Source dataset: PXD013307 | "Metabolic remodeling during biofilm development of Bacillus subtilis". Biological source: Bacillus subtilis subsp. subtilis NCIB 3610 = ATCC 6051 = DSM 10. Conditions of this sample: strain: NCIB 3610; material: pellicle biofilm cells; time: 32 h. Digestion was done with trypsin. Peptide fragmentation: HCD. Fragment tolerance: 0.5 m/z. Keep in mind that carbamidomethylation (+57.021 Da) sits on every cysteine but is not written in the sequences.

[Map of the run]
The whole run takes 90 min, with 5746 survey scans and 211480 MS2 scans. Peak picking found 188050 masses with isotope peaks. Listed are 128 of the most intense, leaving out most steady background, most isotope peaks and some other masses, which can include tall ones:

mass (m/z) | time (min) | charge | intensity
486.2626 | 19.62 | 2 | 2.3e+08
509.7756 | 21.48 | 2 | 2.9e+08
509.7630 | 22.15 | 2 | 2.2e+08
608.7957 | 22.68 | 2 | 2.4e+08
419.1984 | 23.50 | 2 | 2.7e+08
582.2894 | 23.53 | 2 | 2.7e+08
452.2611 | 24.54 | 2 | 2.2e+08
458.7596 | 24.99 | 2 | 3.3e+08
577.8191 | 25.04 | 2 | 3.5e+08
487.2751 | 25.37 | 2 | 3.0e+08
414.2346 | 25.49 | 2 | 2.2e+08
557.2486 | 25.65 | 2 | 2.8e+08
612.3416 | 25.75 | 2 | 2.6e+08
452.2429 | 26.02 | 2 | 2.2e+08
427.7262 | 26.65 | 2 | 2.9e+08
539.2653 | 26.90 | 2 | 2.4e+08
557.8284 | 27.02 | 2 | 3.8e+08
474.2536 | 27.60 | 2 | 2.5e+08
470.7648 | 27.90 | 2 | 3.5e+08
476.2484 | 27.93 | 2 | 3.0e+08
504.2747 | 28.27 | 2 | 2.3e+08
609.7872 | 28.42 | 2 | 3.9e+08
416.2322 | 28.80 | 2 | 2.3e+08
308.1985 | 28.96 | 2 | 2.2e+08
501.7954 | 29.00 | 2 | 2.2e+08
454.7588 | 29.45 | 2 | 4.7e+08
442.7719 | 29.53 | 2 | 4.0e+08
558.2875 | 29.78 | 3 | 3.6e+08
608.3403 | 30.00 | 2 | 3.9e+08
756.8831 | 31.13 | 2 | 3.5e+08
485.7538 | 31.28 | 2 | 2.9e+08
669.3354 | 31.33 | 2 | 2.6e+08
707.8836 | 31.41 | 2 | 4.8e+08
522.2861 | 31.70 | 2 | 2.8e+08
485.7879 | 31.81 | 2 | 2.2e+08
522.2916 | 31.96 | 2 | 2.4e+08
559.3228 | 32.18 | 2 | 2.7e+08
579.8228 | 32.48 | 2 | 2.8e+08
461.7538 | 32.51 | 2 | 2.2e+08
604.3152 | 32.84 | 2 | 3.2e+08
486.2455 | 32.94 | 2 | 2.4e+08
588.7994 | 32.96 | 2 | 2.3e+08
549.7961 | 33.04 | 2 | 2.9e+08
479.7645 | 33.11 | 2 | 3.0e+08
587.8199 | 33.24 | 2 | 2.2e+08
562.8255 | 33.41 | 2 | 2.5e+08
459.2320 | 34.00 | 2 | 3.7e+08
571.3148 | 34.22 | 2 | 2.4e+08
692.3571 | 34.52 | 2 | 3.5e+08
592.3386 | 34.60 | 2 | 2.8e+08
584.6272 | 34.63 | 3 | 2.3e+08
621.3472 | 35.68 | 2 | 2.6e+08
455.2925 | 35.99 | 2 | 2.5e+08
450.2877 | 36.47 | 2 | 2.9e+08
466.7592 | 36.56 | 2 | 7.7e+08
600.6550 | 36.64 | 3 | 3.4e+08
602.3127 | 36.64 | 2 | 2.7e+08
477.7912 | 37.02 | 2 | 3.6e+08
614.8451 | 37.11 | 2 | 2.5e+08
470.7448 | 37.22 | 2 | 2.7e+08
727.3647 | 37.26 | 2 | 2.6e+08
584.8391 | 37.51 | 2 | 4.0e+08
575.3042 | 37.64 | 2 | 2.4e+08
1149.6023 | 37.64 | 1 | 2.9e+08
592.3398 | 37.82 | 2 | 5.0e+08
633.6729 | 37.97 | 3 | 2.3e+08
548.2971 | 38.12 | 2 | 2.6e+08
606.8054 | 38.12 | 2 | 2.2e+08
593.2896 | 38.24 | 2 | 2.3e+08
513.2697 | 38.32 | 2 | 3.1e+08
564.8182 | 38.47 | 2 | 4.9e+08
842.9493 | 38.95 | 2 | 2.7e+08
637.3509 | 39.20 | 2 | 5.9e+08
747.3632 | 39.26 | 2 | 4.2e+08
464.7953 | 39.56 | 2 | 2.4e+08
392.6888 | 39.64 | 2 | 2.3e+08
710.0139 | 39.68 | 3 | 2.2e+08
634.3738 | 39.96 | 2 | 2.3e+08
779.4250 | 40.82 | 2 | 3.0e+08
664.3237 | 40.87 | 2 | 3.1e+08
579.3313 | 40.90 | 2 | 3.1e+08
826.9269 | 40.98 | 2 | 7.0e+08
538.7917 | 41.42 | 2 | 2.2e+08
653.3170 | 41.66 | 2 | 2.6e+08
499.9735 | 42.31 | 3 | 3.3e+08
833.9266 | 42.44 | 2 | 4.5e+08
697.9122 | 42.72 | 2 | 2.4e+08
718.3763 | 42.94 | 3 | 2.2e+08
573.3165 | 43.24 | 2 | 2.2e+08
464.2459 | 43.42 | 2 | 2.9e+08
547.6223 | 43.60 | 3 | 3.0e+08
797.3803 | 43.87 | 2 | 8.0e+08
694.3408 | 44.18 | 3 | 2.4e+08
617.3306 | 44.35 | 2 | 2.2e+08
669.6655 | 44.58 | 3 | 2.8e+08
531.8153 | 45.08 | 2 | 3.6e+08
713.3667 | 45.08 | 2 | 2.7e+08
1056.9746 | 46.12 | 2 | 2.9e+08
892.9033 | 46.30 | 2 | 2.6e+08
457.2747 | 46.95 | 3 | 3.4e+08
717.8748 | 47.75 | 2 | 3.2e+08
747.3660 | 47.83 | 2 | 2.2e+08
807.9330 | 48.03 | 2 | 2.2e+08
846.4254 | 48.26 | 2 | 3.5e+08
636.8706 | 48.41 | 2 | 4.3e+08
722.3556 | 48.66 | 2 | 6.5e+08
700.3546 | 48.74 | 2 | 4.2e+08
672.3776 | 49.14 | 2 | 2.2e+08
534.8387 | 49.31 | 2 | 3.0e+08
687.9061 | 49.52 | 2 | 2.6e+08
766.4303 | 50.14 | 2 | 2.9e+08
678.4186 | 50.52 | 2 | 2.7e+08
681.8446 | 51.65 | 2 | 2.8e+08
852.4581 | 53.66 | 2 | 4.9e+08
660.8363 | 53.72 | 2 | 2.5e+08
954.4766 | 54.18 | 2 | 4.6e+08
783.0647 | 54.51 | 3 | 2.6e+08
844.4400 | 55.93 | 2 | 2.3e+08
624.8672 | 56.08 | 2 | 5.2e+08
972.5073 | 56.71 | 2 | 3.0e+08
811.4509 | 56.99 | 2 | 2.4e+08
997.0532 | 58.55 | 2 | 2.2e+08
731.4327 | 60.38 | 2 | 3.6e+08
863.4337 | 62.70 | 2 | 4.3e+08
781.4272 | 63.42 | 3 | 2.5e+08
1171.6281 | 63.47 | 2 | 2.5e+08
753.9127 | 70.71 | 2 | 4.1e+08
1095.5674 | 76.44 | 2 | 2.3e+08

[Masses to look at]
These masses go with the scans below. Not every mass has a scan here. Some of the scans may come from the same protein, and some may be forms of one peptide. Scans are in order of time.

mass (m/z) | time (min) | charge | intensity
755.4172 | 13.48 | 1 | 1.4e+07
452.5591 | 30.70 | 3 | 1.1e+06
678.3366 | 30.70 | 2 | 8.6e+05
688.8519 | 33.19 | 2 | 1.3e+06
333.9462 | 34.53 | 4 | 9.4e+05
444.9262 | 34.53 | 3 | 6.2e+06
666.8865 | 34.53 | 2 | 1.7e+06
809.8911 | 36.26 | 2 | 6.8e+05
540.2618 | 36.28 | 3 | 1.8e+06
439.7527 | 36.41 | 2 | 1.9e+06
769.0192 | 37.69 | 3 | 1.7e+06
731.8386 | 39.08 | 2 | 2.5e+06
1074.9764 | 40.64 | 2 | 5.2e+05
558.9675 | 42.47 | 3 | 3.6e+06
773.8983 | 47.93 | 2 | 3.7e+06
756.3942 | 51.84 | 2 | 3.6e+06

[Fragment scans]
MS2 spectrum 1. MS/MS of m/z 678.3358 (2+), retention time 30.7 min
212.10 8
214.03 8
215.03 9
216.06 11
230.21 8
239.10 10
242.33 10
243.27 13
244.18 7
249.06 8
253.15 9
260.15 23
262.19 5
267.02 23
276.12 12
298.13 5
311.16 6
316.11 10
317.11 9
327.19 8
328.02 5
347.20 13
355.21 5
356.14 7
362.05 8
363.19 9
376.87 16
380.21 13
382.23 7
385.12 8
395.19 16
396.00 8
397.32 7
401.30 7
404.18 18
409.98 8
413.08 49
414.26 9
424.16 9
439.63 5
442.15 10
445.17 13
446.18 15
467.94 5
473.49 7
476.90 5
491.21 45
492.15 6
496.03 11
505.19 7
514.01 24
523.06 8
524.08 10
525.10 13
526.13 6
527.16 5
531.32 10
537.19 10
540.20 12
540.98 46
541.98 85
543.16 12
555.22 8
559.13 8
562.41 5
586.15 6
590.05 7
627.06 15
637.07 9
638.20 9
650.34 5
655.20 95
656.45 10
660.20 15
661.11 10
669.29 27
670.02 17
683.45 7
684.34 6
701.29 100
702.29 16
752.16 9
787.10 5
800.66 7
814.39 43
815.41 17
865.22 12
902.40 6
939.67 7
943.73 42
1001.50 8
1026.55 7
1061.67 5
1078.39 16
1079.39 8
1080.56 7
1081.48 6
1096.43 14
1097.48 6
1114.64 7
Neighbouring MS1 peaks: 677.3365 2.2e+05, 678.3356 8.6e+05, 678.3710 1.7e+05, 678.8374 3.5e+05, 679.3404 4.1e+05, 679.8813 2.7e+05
Peak identities: [(260.15, "y2"), (276.12, "b2"), (347.20, "y3"), (385.12, "a3"), (404.18, "y4"), (413.08, "b3"), (414.26, "b3 isotope"), (491.21, "y5"), (492.15, "y5 isotope"), (524.08, "b4-H2O"), (540.98, "y10^2+"), (541.98, "b4"), (543.16, "b4 isotope"), (655.20, "b5"), (669.29, "precursor-H2O^2+"), (683.45, "y7-H2O"), (701.29, "y7"), (702.29, "y7 isotope"), (752.16, "b6"), (814.39, "y8"), (815.41, "y8 isotope"), (865.22, "b7"), (943.73, "y9"), (1078.39, "b10-H2O"), (1079.39, "b10-H2O isotope"), (1096.43, "b10"), (1097.48, "b10 isotope")]
Assignment: CDHELPISGSIK 0.99
Source protein: Probable D-serine dehydratase (dsdA, P54555)

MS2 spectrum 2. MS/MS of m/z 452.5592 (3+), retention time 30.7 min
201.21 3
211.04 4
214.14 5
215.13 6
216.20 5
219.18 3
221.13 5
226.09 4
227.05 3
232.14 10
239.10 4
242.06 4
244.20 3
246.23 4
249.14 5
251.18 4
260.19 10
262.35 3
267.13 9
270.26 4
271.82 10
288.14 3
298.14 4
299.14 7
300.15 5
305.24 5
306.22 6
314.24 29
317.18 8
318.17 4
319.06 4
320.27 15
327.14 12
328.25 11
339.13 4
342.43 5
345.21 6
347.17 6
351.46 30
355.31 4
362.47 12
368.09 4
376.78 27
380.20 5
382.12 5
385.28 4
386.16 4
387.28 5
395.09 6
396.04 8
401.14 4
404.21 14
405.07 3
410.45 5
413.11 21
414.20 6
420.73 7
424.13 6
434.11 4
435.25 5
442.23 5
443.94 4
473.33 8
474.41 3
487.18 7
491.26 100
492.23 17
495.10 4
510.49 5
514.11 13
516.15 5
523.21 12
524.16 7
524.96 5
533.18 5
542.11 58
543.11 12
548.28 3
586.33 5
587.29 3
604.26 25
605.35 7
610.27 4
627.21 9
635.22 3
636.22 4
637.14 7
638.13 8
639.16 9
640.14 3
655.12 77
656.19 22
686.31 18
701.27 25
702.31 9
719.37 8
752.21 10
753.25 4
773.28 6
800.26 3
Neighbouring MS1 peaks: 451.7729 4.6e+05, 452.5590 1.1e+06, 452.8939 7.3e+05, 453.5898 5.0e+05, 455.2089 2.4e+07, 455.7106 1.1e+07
The same neutral mass as scan 1, at another charge and at about the same time. Shared peaks include that scan's b4, b5, b6, y2, y3, y4, y5 and y7.
Peak identities: [(260.19, "y2"), (271.82, "b4^2+"), (347.17, "y3"), (351.46, "y7^2+"), (376.78, "b6^2+"), (404.21, "y4"), (405.07, "y4 isotope"), (413.11, "b3"), (414.20, "b3 isotope"), (491.26, "y5"), (492.23, "y5 isotope"), (514.11, "a4"), (542.11, "b4"), (543.11, "b4 isotope"), (604.26, "y6"), (627.21, "a5"), (655.12, "b5"), (656.19, "b5 isotope"), (701.27, "y7"), (702.31, "y7 isotope"), (752.21, "b6"), (753.25, "b6 isotope")]
Assignment: CDHELPISGSIK 0.99
Source protein: Probable D-serine dehydratase (dsdA, P54555)

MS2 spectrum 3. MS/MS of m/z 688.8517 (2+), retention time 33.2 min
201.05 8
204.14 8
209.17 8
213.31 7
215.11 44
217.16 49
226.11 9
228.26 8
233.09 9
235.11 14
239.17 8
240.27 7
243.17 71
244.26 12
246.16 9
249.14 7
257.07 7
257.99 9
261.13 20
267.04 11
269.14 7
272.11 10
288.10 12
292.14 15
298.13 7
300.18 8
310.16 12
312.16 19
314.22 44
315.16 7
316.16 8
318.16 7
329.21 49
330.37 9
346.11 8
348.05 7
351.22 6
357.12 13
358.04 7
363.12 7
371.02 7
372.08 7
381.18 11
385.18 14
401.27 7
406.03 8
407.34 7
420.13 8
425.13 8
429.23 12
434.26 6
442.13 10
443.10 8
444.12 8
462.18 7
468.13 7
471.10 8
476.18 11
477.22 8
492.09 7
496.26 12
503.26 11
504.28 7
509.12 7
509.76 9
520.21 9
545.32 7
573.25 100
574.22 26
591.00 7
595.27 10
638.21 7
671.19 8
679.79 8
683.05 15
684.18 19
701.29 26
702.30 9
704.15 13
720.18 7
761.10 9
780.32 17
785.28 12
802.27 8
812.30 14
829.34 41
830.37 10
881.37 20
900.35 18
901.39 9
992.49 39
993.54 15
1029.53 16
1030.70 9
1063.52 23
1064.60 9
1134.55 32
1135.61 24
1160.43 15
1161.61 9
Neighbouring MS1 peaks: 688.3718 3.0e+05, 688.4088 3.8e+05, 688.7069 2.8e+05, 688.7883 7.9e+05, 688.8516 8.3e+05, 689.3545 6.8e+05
Peak identities: [(215.11, "a2"), (243.17, "b2"), (312.16, "y3-NH3"), (314.22, "b3"), (329.21, "y3"), (351.22, "y6^2+"), (357.12, "a4"), (385.18, "b4"), (476.18, "y4"), (520.21, "a5"), (573.25, "y5"), (574.22, "y5 isotope"), (679.79, "precursor-H2O^2+"), (701.29, "y6"), (702.30, "y6 isotope"), (829.34, "y7"), (830.37, "y7 isotope"), (992.49, "y8"), (993.54, "y8 isotope"), (1063.52, "y9"), (1064.60, "y9 isotope"), (1134.55, "y10"), (1135.61, "y10 isotope")]
Assignment: LEAAYQQPFPGR 0.99
Source protein: Probable D-serine dehydratase (dsdA, P54555)

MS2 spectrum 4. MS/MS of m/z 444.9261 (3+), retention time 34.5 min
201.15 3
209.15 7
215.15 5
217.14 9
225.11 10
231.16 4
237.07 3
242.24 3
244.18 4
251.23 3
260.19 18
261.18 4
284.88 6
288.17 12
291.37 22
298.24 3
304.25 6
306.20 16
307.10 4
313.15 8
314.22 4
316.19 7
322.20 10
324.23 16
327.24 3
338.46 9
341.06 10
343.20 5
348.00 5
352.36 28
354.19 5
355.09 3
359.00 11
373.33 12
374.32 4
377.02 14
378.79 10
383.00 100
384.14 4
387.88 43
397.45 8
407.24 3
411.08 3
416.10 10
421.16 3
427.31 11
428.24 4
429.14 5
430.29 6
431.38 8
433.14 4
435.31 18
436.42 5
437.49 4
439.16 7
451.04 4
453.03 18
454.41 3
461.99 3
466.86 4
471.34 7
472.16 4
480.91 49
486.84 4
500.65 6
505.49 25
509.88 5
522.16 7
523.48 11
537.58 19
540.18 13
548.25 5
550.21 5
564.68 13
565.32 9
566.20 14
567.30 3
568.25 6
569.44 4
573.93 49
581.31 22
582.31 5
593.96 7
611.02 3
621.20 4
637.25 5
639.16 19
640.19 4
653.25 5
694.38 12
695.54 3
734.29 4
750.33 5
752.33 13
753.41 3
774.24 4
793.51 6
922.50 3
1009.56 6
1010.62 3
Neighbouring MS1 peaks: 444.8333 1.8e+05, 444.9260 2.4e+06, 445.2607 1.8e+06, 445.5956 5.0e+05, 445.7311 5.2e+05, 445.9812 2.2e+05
Peak identities: [(260.19, "y2"), (291.37, "y5^2+ or b8-H2O^3+"), (306.20, "b3-H2O"), (324.23, "b3"), (373.33, "y3"), (374.32, "y3 isotope"), (377.02, "b7^2+ or y10-H2O^3+"), (383.00, "y10^3+"), (411.08, "b4"), (416.10, "y11^3+"), (427.31, "y4-NH3"), (428.24, "y4-NH3 isotope"), (480.91, "b9^2+"), (505.49, "y9^2+"), (522.16, "b5-H2O"), (537.58, "b10^2+"), (540.18, "b5"), (573.93, "y10^2+"), (581.31, "y5"), (582.31, "y5 isotope"), (639.16, "b6"), (640.19, "b6 isotope"), (694.38, "y6"), (695.54, "y6 isotope"), (752.33, "b7"), (753.41, "b7 isotope"), (793.51, "y7"), (922.50, "y8"), (1009.56, "y9"), (1010.62, "y9 isotope")]
Assignment: SVHSEVLHALLK 0.99
Source protein: Probable D-serine dehydratase (dsdA, P54555)

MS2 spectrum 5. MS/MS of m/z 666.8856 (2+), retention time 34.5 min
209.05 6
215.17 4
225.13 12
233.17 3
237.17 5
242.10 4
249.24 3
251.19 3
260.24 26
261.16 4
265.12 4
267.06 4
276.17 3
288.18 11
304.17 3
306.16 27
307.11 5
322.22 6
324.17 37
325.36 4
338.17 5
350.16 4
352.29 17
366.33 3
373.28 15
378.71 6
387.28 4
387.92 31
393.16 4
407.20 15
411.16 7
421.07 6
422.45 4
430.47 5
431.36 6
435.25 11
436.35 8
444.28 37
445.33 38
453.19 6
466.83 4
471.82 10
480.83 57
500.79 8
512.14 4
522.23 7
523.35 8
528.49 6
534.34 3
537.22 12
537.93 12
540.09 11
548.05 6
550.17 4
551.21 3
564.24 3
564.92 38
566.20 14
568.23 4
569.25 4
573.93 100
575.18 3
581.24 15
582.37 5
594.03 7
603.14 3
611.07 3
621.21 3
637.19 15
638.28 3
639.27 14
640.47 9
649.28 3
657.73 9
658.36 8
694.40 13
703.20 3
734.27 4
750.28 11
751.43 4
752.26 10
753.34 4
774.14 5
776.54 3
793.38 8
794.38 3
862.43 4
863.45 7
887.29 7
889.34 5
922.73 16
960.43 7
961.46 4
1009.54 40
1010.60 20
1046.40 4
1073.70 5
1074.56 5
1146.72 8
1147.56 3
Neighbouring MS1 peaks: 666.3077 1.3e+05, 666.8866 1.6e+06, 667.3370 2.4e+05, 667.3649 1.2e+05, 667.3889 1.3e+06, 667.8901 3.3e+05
Same neutral mass as scan 4, in a different charge state and at about the same time. The peaks in common include that scan's y2, y3, y5, y6, y7, y8, y9 and y10^2+.
Peak identities: [(242.10, "y2-H2O"), (260.24, "y2"), (306.16, "b3-H2O"), (324.17, "b3"), (373.28, "y3"), (393.16, "b4-H2O"), (411.16, "b4"), (444.28, "y4"), (445.33, "b8^2+"), (480.83, "b9^2+"), (512.14, "a5"), (522.23, "b5-H2O"), (537.22, "b10^2+"), (540.09, "b5"), (564.92, "y10-H2O^2+"), (573.93, "y10^2+"), (581.24, "y5"), (582.37, "y5 isotope"), (621.21, "b6-H2O"), (639.27, "b6"), (657.73, "precursor-H2O^2+"), (694.40, "y6"), (734.27, "b7-H2O"), (752.26, "b7"), (753.34, "b7 isotope"), (793.38, "y7"), (794.38, "y7 isotope"), (889.34, "b8"), (922.73, "y8"), (960.43, "b9"), (961.46, "b9 isotope"), (1009.54, "y9"), (1010.60, "y9 isotope"), (1146.72, "y10"), (1147.56, "y10 isotope")]
Assignment: SVHSEVLHALLK 0.99
Source protein: Probable D-serine dehydratase (dsdA, P54555)

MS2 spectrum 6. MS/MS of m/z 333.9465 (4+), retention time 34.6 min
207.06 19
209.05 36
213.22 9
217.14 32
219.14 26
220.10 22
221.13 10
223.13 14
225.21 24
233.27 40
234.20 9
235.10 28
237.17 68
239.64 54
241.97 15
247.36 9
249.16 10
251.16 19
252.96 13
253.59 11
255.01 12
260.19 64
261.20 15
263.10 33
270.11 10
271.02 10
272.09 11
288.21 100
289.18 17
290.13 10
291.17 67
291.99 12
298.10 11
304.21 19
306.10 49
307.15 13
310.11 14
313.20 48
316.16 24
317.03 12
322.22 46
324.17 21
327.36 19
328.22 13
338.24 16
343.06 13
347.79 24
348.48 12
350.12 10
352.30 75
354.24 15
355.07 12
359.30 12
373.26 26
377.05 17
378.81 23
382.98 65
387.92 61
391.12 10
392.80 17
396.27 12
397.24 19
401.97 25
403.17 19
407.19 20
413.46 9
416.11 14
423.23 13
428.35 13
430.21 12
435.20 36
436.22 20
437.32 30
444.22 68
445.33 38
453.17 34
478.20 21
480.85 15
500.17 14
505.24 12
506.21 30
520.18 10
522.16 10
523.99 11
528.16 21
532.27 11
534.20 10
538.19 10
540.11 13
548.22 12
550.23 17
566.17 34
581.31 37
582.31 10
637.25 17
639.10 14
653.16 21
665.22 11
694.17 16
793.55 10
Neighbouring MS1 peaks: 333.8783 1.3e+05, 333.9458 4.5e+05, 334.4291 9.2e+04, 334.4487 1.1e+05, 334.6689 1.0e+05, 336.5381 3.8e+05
The same neutral mass as scan 5, in a different charge state and at about the same time. The peaks in common include scan 5's b3, b5, b9^2+, y2, y3, y4, y5 and y7.
Peak identities: [(260.19, "y2"), (324.17, "b3"), (347.79, "y6^2+"), (373.26, "y3"), (382.98, "y10^3+"), (397.24, "y7^2+"), (444.22, "y4"), (480.85, "b9^2+"), (505.24, "y9^2+"), (540.11, "b5"), (581.31, "y5"), (582.31, "y5 isotope"), (793.55, "y7")]
Assignment: SVHSEVLHALLK 0.99
Source protein: Probable D-serine dehydratase (dsdA, P54555)

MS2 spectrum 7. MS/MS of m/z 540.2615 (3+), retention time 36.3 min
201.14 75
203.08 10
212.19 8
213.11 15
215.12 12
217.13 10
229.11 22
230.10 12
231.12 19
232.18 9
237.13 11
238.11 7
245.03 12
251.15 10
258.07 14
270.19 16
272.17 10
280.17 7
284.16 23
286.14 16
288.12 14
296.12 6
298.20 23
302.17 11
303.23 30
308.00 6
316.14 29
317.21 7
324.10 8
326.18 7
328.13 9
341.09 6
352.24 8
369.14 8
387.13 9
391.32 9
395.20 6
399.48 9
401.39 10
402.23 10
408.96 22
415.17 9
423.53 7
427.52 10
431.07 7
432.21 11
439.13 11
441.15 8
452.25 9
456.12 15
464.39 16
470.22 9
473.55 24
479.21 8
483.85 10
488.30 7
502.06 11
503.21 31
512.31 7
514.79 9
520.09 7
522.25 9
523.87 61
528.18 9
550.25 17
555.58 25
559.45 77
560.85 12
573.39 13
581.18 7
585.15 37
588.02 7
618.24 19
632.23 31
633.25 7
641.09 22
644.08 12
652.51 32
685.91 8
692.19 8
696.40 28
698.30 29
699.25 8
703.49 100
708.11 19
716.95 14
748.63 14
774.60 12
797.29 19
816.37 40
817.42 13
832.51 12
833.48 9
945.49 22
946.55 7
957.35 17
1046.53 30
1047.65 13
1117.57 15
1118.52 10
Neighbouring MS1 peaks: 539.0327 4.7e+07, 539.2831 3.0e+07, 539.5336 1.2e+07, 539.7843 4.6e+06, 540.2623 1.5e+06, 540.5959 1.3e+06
Peak identities: [(286.14, "y2-NH3"), (288.12, "a3"), (303.23, "y2"), (316.14, "b3"), (402.23, "b7^2+"), (408.96, "y7^2+"), (415.17, "y3-NH3"), (432.21, "y3"), (473.55, "y8^2+"), (502.06, "b4"), (503.21, "y4"), (523.87, "y9^2+"), (559.45, "y10^2+"), (585.15, "b11-H2O^2+"), (632.23, "y5"), (633.25, "y5 isotope"), (652.51, "y11^2+"), (703.49, "y6"), (716.95, "y12^2+"), (774.60, "y13^2+"), (816.37, "y7"), (817.42, "y7 isotope"), (945.49, "y8"), (946.55, "y8 isotope"), (1046.53, "y9"), (1047.65, "y9 isotope"), (1117.57, "y10"), (1118.52, "y10 isotope")]
Assignment: ADEWATEIAEAEKR 0.99
Source protein: Probable D-serine dehydratase (dsdA, P54555)

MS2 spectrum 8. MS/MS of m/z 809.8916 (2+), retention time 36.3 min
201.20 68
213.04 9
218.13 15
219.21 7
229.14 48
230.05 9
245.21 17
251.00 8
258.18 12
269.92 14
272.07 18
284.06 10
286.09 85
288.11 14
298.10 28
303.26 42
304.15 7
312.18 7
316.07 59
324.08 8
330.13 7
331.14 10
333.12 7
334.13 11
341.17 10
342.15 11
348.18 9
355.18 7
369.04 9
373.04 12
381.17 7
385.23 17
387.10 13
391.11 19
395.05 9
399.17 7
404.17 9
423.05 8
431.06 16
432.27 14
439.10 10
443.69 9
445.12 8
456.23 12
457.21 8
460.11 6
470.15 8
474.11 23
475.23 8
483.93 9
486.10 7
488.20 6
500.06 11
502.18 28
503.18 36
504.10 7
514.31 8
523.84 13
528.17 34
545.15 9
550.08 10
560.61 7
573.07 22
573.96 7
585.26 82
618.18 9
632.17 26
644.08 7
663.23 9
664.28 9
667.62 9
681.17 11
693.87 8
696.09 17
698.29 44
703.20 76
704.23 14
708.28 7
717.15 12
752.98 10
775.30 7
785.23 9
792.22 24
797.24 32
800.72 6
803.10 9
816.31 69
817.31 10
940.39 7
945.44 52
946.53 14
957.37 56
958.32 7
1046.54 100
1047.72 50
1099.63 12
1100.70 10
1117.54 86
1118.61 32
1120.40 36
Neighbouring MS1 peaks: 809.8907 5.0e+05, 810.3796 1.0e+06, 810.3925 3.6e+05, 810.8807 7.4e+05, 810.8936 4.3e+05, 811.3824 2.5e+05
Same neutral mass as scan 7, at another charge and at about the same time. Shared peaks include that scan's y4, y5, y6, y7, y8, y9, y9^2+ and y10.
Peak identities: [(288.11, "a3"), (298.10, "b3-H2O"), (303.26, "y2"), (316.07, "b3"), (474.11, "a4"), (486.10, "y4-NH3"), (502.18, "b4"), (503.18, "y4"), (504.10, "y4 isotope"), (523.84, "y9^2+"), (545.15, "a5"), (573.07, "b5"), (573.96, "b5 isotope"), (632.17, "y5"), (703.20, "y6"), (704.23, "y6 isotope"), (775.30, "a7"), (785.23, "b7-H2O"), (803.10, "b7"), (816.31, "y7"), (817.31, "y7 isotope"), (945.44, "y8"), (946.53, "y8 isotope"), (1046.54, "y9"), (1047.72, "y9 isotope"), (1117.54, "y10"), (1118.61, "y10 isotope")]
Assignment: ADEWATEIAEAEKR 0.99
Source protein: Probable D-serine dehydratase (dsdA, P54555)

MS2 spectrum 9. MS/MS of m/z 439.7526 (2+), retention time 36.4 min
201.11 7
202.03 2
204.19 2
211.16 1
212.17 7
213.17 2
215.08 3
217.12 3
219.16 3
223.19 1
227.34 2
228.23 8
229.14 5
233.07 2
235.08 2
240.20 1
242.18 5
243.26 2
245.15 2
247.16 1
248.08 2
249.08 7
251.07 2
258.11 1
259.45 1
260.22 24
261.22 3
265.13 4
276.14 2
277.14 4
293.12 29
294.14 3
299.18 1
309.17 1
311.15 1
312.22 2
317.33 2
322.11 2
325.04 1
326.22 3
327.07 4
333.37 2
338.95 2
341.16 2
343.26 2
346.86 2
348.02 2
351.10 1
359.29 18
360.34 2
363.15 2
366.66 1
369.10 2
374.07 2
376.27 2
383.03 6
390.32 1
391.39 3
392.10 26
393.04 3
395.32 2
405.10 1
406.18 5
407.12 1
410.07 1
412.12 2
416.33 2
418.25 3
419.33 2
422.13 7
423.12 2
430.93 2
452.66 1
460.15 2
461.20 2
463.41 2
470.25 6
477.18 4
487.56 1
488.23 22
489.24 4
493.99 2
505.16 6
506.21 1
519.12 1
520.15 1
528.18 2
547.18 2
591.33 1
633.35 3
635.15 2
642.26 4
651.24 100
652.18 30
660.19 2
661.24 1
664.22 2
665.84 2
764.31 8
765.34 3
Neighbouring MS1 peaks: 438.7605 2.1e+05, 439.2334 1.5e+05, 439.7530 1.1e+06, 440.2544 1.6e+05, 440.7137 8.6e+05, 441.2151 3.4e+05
Peak identities: [(228.23, "b3"), (242.18, "y2-H2O"), (260.22, "y2"), (359.29, "y3"), (360.34, "y3 isotope"), (470.25, "y4-H2O"), (488.23, "y4"), (489.24, "y4 isotope"), (633.35, "y5-H2O"), (651.24, "y5"), (652.18, "y5 isotope"), (764.31, "y6"), (765.34, "y6 isotope")]
Assignment: GGIYEVLK 0.95
Source protein: Probable D-serine dehydratase (dsdA, P54555)

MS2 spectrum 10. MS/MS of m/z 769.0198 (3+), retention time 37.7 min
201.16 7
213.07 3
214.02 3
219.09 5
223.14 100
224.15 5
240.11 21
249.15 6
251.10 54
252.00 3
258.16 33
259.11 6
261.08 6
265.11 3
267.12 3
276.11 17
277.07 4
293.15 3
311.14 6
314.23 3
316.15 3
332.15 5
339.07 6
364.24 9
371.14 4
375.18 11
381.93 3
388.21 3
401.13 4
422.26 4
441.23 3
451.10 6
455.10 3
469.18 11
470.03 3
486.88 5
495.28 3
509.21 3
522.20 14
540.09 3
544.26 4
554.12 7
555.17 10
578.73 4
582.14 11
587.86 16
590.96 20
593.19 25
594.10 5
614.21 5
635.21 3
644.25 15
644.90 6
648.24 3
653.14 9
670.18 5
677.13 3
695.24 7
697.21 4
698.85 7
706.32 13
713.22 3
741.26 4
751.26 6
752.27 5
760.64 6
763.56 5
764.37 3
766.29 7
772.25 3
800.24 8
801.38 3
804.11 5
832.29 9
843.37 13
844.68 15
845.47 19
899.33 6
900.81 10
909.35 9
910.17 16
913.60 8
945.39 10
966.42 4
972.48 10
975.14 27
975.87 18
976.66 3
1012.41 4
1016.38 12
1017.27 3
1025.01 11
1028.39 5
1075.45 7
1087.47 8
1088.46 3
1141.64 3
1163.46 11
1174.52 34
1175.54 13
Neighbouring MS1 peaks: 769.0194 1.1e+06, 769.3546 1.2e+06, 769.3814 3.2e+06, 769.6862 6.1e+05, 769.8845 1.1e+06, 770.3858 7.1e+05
Peak identities: [(240.11, "b3-H2O"), (258.16, "b3"), (388.21, "y3"), (590.96, "y10^2+"), (698.85, "y12^2+"), (844.68, "y14^2+"), (909.35, "b8 or y15^2+"), (975.14, "y16^2+")]
Assignment: GVTVMEYETDYSEAVNEGRR 0.99
Source protein: Probable D-serine dehydratase (dsdA, P54555)

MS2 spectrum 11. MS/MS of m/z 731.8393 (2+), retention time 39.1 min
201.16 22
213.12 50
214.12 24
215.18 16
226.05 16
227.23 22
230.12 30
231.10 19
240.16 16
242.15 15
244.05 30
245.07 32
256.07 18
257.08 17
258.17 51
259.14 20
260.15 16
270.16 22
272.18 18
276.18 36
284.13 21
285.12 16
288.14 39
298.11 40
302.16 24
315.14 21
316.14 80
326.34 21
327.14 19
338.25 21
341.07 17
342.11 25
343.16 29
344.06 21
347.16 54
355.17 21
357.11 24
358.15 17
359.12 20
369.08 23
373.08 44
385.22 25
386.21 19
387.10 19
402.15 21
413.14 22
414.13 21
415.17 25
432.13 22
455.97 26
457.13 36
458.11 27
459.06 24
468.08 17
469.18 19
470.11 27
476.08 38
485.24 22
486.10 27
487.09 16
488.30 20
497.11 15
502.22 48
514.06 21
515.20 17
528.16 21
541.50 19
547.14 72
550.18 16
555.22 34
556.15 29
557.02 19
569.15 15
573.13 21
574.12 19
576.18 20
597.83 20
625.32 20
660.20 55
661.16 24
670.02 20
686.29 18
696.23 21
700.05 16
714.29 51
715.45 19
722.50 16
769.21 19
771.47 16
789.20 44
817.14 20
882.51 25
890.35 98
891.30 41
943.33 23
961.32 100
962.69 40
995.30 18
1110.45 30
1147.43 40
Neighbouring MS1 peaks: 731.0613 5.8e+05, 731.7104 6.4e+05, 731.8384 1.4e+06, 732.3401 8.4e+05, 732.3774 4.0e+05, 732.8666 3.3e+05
Relative to scan 7, this peptide measures about 156.10 Da lighter. The peaks in common include that scan's b3. Shifted by that mass: scan 7's y3 to 276.18 (y2 here), y4 to 347.16 (y3 here), y5 to 476.08 (y4 here), y6 to 547.14 (y5 here), y7 to 660.20 (y6 here).
Peak identities: [(276.18, "y2"), (288.14, "a3"), (316.14, "b3"), (347.16, "y3"), (476.08, "y4"), (547.14, "y5"), (573.13, "b5"), (660.20, "y6"), (661.16, "y6 isotope"), (696.23, "y12^2+"), (789.20, "y7"), (890.35, "y8"), (891.30, "y8 isotope"), (943.33, "y9-H2O"), (961.32, "y9"), (1147.43, "y10")]
Assignment: ADEWATEIAEAEK 0.99
Source protein: Probable D-serine dehydratase (dsdA, P54555)

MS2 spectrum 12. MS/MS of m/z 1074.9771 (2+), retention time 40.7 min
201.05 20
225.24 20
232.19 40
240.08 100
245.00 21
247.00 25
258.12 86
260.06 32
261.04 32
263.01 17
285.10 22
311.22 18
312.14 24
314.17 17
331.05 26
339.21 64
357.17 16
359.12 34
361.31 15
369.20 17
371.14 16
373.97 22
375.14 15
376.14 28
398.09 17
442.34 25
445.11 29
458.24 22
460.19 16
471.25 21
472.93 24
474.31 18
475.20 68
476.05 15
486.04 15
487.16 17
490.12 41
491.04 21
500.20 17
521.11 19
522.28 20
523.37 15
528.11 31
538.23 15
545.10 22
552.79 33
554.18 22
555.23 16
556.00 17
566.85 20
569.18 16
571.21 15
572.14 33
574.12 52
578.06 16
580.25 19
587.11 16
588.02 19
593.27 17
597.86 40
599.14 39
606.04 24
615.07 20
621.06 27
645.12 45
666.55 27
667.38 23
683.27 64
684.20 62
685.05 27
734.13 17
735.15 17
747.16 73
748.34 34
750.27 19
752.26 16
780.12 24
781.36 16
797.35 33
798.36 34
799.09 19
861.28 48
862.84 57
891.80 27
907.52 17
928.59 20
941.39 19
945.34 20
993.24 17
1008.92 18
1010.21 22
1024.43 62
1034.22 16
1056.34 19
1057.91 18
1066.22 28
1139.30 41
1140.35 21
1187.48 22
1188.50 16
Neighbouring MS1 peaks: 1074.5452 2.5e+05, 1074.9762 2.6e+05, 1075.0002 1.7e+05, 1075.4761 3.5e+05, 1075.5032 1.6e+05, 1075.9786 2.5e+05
Peak identities: [(232.19, "y2"), (240.08, "b3-H2O"), (258.12, "b3"), (339.21, "b4-H2O"), (357.17, "b4"), (460.19, "a5"), (475.20, "y4"), (476.05, "y4 isotope"), (574.12, "y5"), (599.14, "b6-H2O"), (645.12, "y6"), (752.26, "a7"), (780.12, "b7"), (861.28, "y8"), (1024.43, "y9"), (1066.22, "precursor-H2O^2+"), (1139.30, "y10"), (1140.35, "y10 isotope")]
Assignment: GVTVMEYETDYSEAVNEGR 0.99
Source protein: Probable D-serine dehydratase (dsdA, P54555)

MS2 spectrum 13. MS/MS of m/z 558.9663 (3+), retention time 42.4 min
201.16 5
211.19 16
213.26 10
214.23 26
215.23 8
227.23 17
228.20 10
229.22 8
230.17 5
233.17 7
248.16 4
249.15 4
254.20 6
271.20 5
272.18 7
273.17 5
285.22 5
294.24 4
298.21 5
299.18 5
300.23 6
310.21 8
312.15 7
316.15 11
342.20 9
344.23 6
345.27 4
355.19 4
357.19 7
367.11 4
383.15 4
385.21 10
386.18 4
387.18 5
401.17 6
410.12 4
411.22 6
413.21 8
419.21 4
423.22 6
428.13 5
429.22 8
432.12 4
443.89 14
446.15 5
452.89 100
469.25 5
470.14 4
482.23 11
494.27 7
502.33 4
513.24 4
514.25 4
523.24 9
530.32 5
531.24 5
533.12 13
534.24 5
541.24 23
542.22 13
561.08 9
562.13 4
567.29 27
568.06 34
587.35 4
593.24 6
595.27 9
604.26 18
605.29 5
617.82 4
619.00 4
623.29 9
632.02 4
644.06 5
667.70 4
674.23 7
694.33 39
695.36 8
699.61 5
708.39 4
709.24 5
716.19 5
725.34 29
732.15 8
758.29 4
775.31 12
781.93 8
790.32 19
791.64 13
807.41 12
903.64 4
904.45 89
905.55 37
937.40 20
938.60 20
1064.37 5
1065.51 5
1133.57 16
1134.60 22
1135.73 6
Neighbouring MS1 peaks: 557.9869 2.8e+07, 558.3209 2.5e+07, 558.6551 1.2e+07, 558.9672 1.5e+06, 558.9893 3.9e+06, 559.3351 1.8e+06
Peak identities: [(227.23, "b2"), (342.20, "b3"), (385.21, "a4"), (401.17, "y4-H2O"), (413.21, "b4"), (419.21, "y4"), (469.25, "y8^2+"), (533.12, "y5"), (534.24, "y5 isotope"), (567.29, "y10^2+"), (604.26, "y6"), (605.29, "y6 isotope"), (725.34, "y13^2+"), (790.32, "y7"), (937.40, "y8"), (1133.57, "y10")]
Assignment: LIDAEPVFWANSGKK 0.99
Source protein: Probable D-serine dehydratase (dsdA, P54555)

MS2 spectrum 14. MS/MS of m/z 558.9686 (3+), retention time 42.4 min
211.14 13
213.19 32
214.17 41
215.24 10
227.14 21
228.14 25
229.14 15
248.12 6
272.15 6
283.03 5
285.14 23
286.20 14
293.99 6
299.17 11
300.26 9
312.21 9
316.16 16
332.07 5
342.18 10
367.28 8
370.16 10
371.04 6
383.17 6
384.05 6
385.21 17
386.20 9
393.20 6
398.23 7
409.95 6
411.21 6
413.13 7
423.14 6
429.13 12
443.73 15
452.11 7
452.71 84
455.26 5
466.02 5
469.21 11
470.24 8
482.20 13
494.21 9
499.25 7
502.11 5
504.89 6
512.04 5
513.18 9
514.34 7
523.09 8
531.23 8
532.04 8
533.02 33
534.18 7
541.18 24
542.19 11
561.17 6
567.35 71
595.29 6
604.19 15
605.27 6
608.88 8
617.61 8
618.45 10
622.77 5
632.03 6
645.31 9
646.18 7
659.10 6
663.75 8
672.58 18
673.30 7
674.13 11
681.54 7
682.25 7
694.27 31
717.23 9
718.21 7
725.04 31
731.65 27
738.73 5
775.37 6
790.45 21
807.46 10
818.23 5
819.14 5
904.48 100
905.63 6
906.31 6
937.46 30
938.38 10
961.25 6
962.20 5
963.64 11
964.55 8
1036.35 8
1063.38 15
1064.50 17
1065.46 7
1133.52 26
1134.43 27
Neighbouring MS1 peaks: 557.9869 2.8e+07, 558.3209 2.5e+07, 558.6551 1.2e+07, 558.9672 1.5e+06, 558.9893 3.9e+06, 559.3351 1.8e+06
The same precursor as scan 13 and at about the same time. Shared peaks include scan 13's y5, y6, y7, y8, y8^2+, y10, y10^2+ and y13^2+.
Peak identities: [(227.14, "b2"), (332.07, "y3"), (342.18, "b3"), (370.16, "b7^2+"), (385.21, "a4"), (413.13, "b4"), (443.73, "b8^2+"), (469.21, "y8^2+"), (533.02, "y5"), (534.18, "y5 isotope"), (567.35, "y10^2+"), (604.19, "y6"), (605.27, "y6 isotope"), (672.58, "b12^2+"), (725.04, "y13^2+"), (790.45, "y7"), (937.46, "y8"), (938.38, "y8 isotope"), (1036.35, "y9"), (1133.52, "y10")]
Assignment: LIDAEPVFWANSGKK 0.99
Source protein: Probable D-serine dehydratase (dsdA, P54555)

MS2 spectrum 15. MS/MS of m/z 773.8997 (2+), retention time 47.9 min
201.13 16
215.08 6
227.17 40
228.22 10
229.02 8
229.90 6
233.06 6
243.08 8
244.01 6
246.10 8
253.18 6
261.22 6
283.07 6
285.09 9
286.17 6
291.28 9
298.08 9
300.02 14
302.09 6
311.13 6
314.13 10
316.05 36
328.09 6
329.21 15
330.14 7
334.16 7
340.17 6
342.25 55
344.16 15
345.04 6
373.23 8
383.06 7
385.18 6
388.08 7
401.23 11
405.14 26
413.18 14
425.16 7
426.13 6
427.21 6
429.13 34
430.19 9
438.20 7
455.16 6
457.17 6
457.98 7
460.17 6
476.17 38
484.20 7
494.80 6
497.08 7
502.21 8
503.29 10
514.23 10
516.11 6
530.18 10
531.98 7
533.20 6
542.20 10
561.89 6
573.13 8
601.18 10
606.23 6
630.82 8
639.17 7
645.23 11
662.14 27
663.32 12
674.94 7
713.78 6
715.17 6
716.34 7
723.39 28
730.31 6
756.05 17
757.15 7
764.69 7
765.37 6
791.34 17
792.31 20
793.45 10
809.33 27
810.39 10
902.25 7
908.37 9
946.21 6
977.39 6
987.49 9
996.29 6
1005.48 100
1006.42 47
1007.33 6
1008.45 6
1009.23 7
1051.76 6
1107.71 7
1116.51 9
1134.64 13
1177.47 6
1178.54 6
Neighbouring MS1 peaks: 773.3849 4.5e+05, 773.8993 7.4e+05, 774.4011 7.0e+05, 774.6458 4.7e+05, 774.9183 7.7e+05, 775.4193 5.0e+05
Against scan 13, the neutral mass is about 128.09 Da lighter. The peaks in common include scan 13's b2, b3 and b4. Shifted by that mass: that scan's y5 to 405.14 (y4 here), y6 to 476.17 (y5 here), y7 to 662.14 (y6 here), y8 to 809.33 (y7 here), y10 to 1005.48 (y9 here).
Peak identities: [(227.17, "b2"), (314.13, "a3"), (342.25, "b3"), (385.18, "a4"), (388.08, "y4-NH3"), (405.14, "y4"), (413.18, "b4"), (476.17, "y5"), (503.29, "y9^2+"), (514.23, "a5"), (542.20, "b5"), (645.23, "y6-NH3"), (662.14, "y6"), (663.32, "y6 isotope"), (791.34, "y7-H2O"), (792.31, "y7-NH3"), (793.45, "y7-NH3 isotope"), (809.33, "y7"), (810.39, "y7 isotope"), (908.37, "y8"), (987.49, "y9-H2O"), (1005.48, "y9"), (1006.42, "y9 isotope"), (1116.51, "y10-H2O"), (1134.64, "y10")]
Assignment: LIDAEPVFWANSGK 0.99
Source protein: Probable D-serine dehydratase (dsdA, P54555)

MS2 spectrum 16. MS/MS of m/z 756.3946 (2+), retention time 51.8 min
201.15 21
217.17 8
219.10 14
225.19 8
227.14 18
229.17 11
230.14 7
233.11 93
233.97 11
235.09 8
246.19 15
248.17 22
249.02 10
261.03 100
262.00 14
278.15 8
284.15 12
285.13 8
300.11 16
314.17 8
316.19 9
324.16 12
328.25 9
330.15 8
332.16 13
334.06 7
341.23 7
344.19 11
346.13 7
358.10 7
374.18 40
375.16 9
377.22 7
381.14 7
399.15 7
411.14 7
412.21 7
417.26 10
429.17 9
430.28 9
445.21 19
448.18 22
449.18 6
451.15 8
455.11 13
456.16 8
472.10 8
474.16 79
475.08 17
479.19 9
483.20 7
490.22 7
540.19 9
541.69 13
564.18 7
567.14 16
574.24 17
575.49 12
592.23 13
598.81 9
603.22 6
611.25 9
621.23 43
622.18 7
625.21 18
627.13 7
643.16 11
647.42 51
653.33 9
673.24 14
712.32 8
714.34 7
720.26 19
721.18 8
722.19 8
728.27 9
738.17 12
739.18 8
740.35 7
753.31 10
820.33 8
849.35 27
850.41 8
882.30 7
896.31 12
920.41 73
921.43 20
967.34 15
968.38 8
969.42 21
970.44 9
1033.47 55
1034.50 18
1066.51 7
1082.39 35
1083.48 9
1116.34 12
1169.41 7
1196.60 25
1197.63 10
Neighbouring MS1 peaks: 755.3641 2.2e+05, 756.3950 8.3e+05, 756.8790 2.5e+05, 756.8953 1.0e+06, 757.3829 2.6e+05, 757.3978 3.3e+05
Peak identities: [(219.10, "b2"), (248.17, "y2"), (316.19, "b3"), (377.22, "y3"), (451.15, "a4"), (474.16, "y4"), (475.08, "y4 isotope"), (479.19, "b4"), (564.18, "a5"), (574.24, "b5-H2O"), (592.23, "b5"), (598.81, "y10^2+"), (603.22, "y5-H2O"), (621.23, "y5"), (622.18, "y5 isotope"), (647.42, "y11^2+"), (720.26, "y6"), (721.18, "y6 isotope"), (849.35, "y7"), (850.41, "y7 isotope"), (920.41, "y8"), (921.43, "y8 isotope"), (1033.47, "y9"), (1034.50, "y9 isotope"), (1196.60, "y10"), (1197.63, "y10 isotope")]
Assignment: FAPYIAEVFPETK 0.99
Source protein: Probable D-serine dehydratase (dsdA, P54555)

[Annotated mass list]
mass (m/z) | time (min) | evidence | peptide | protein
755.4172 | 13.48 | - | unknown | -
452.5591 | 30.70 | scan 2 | CDHELPISGSIK | dsdA
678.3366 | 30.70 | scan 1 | CDHELPISGSIK | dsdA
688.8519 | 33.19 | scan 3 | LEAAYQQPFPGR | dsdA
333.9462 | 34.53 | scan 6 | SVHSEVLHALLK | dsdA
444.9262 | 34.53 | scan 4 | SVHSEVLHALLK | dsdA
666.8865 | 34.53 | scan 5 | SVHSEVLHALLK | dsdA
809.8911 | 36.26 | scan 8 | ADEWATEIAEAEKR | dsdA
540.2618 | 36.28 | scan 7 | ADEWATEIAEAEKR | dsdA
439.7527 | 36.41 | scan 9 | GGIYEVLK | dsdA
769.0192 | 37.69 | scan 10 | GVTVMEYETDYSEAVNEGRR | dsdA
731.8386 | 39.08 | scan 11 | ADEWATEIAEAEK | dsdA
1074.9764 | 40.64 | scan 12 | GVTVMEYETDYSEAVNEGR | dsdA
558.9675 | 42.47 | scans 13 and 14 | LIDAEPVFWANSGKK | dsdA
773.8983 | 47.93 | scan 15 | LIDAEPVFWANSGK | dsdA
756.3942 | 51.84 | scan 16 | FAPYIAEVFPETK | dsdA

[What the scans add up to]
- Scans 1, 2, 3, 4, 5, 6, 7, 8, 9, 10, 11, 12, 13, 14, 15 and 16: 11 peptides of Probable D-serine dehydratase (dsdA, P54555). These scans cover residues 2-13, 20-34, 41-54, 58-70, 90-101, 106-117, 120-127 and 205-224 of its 448 residues.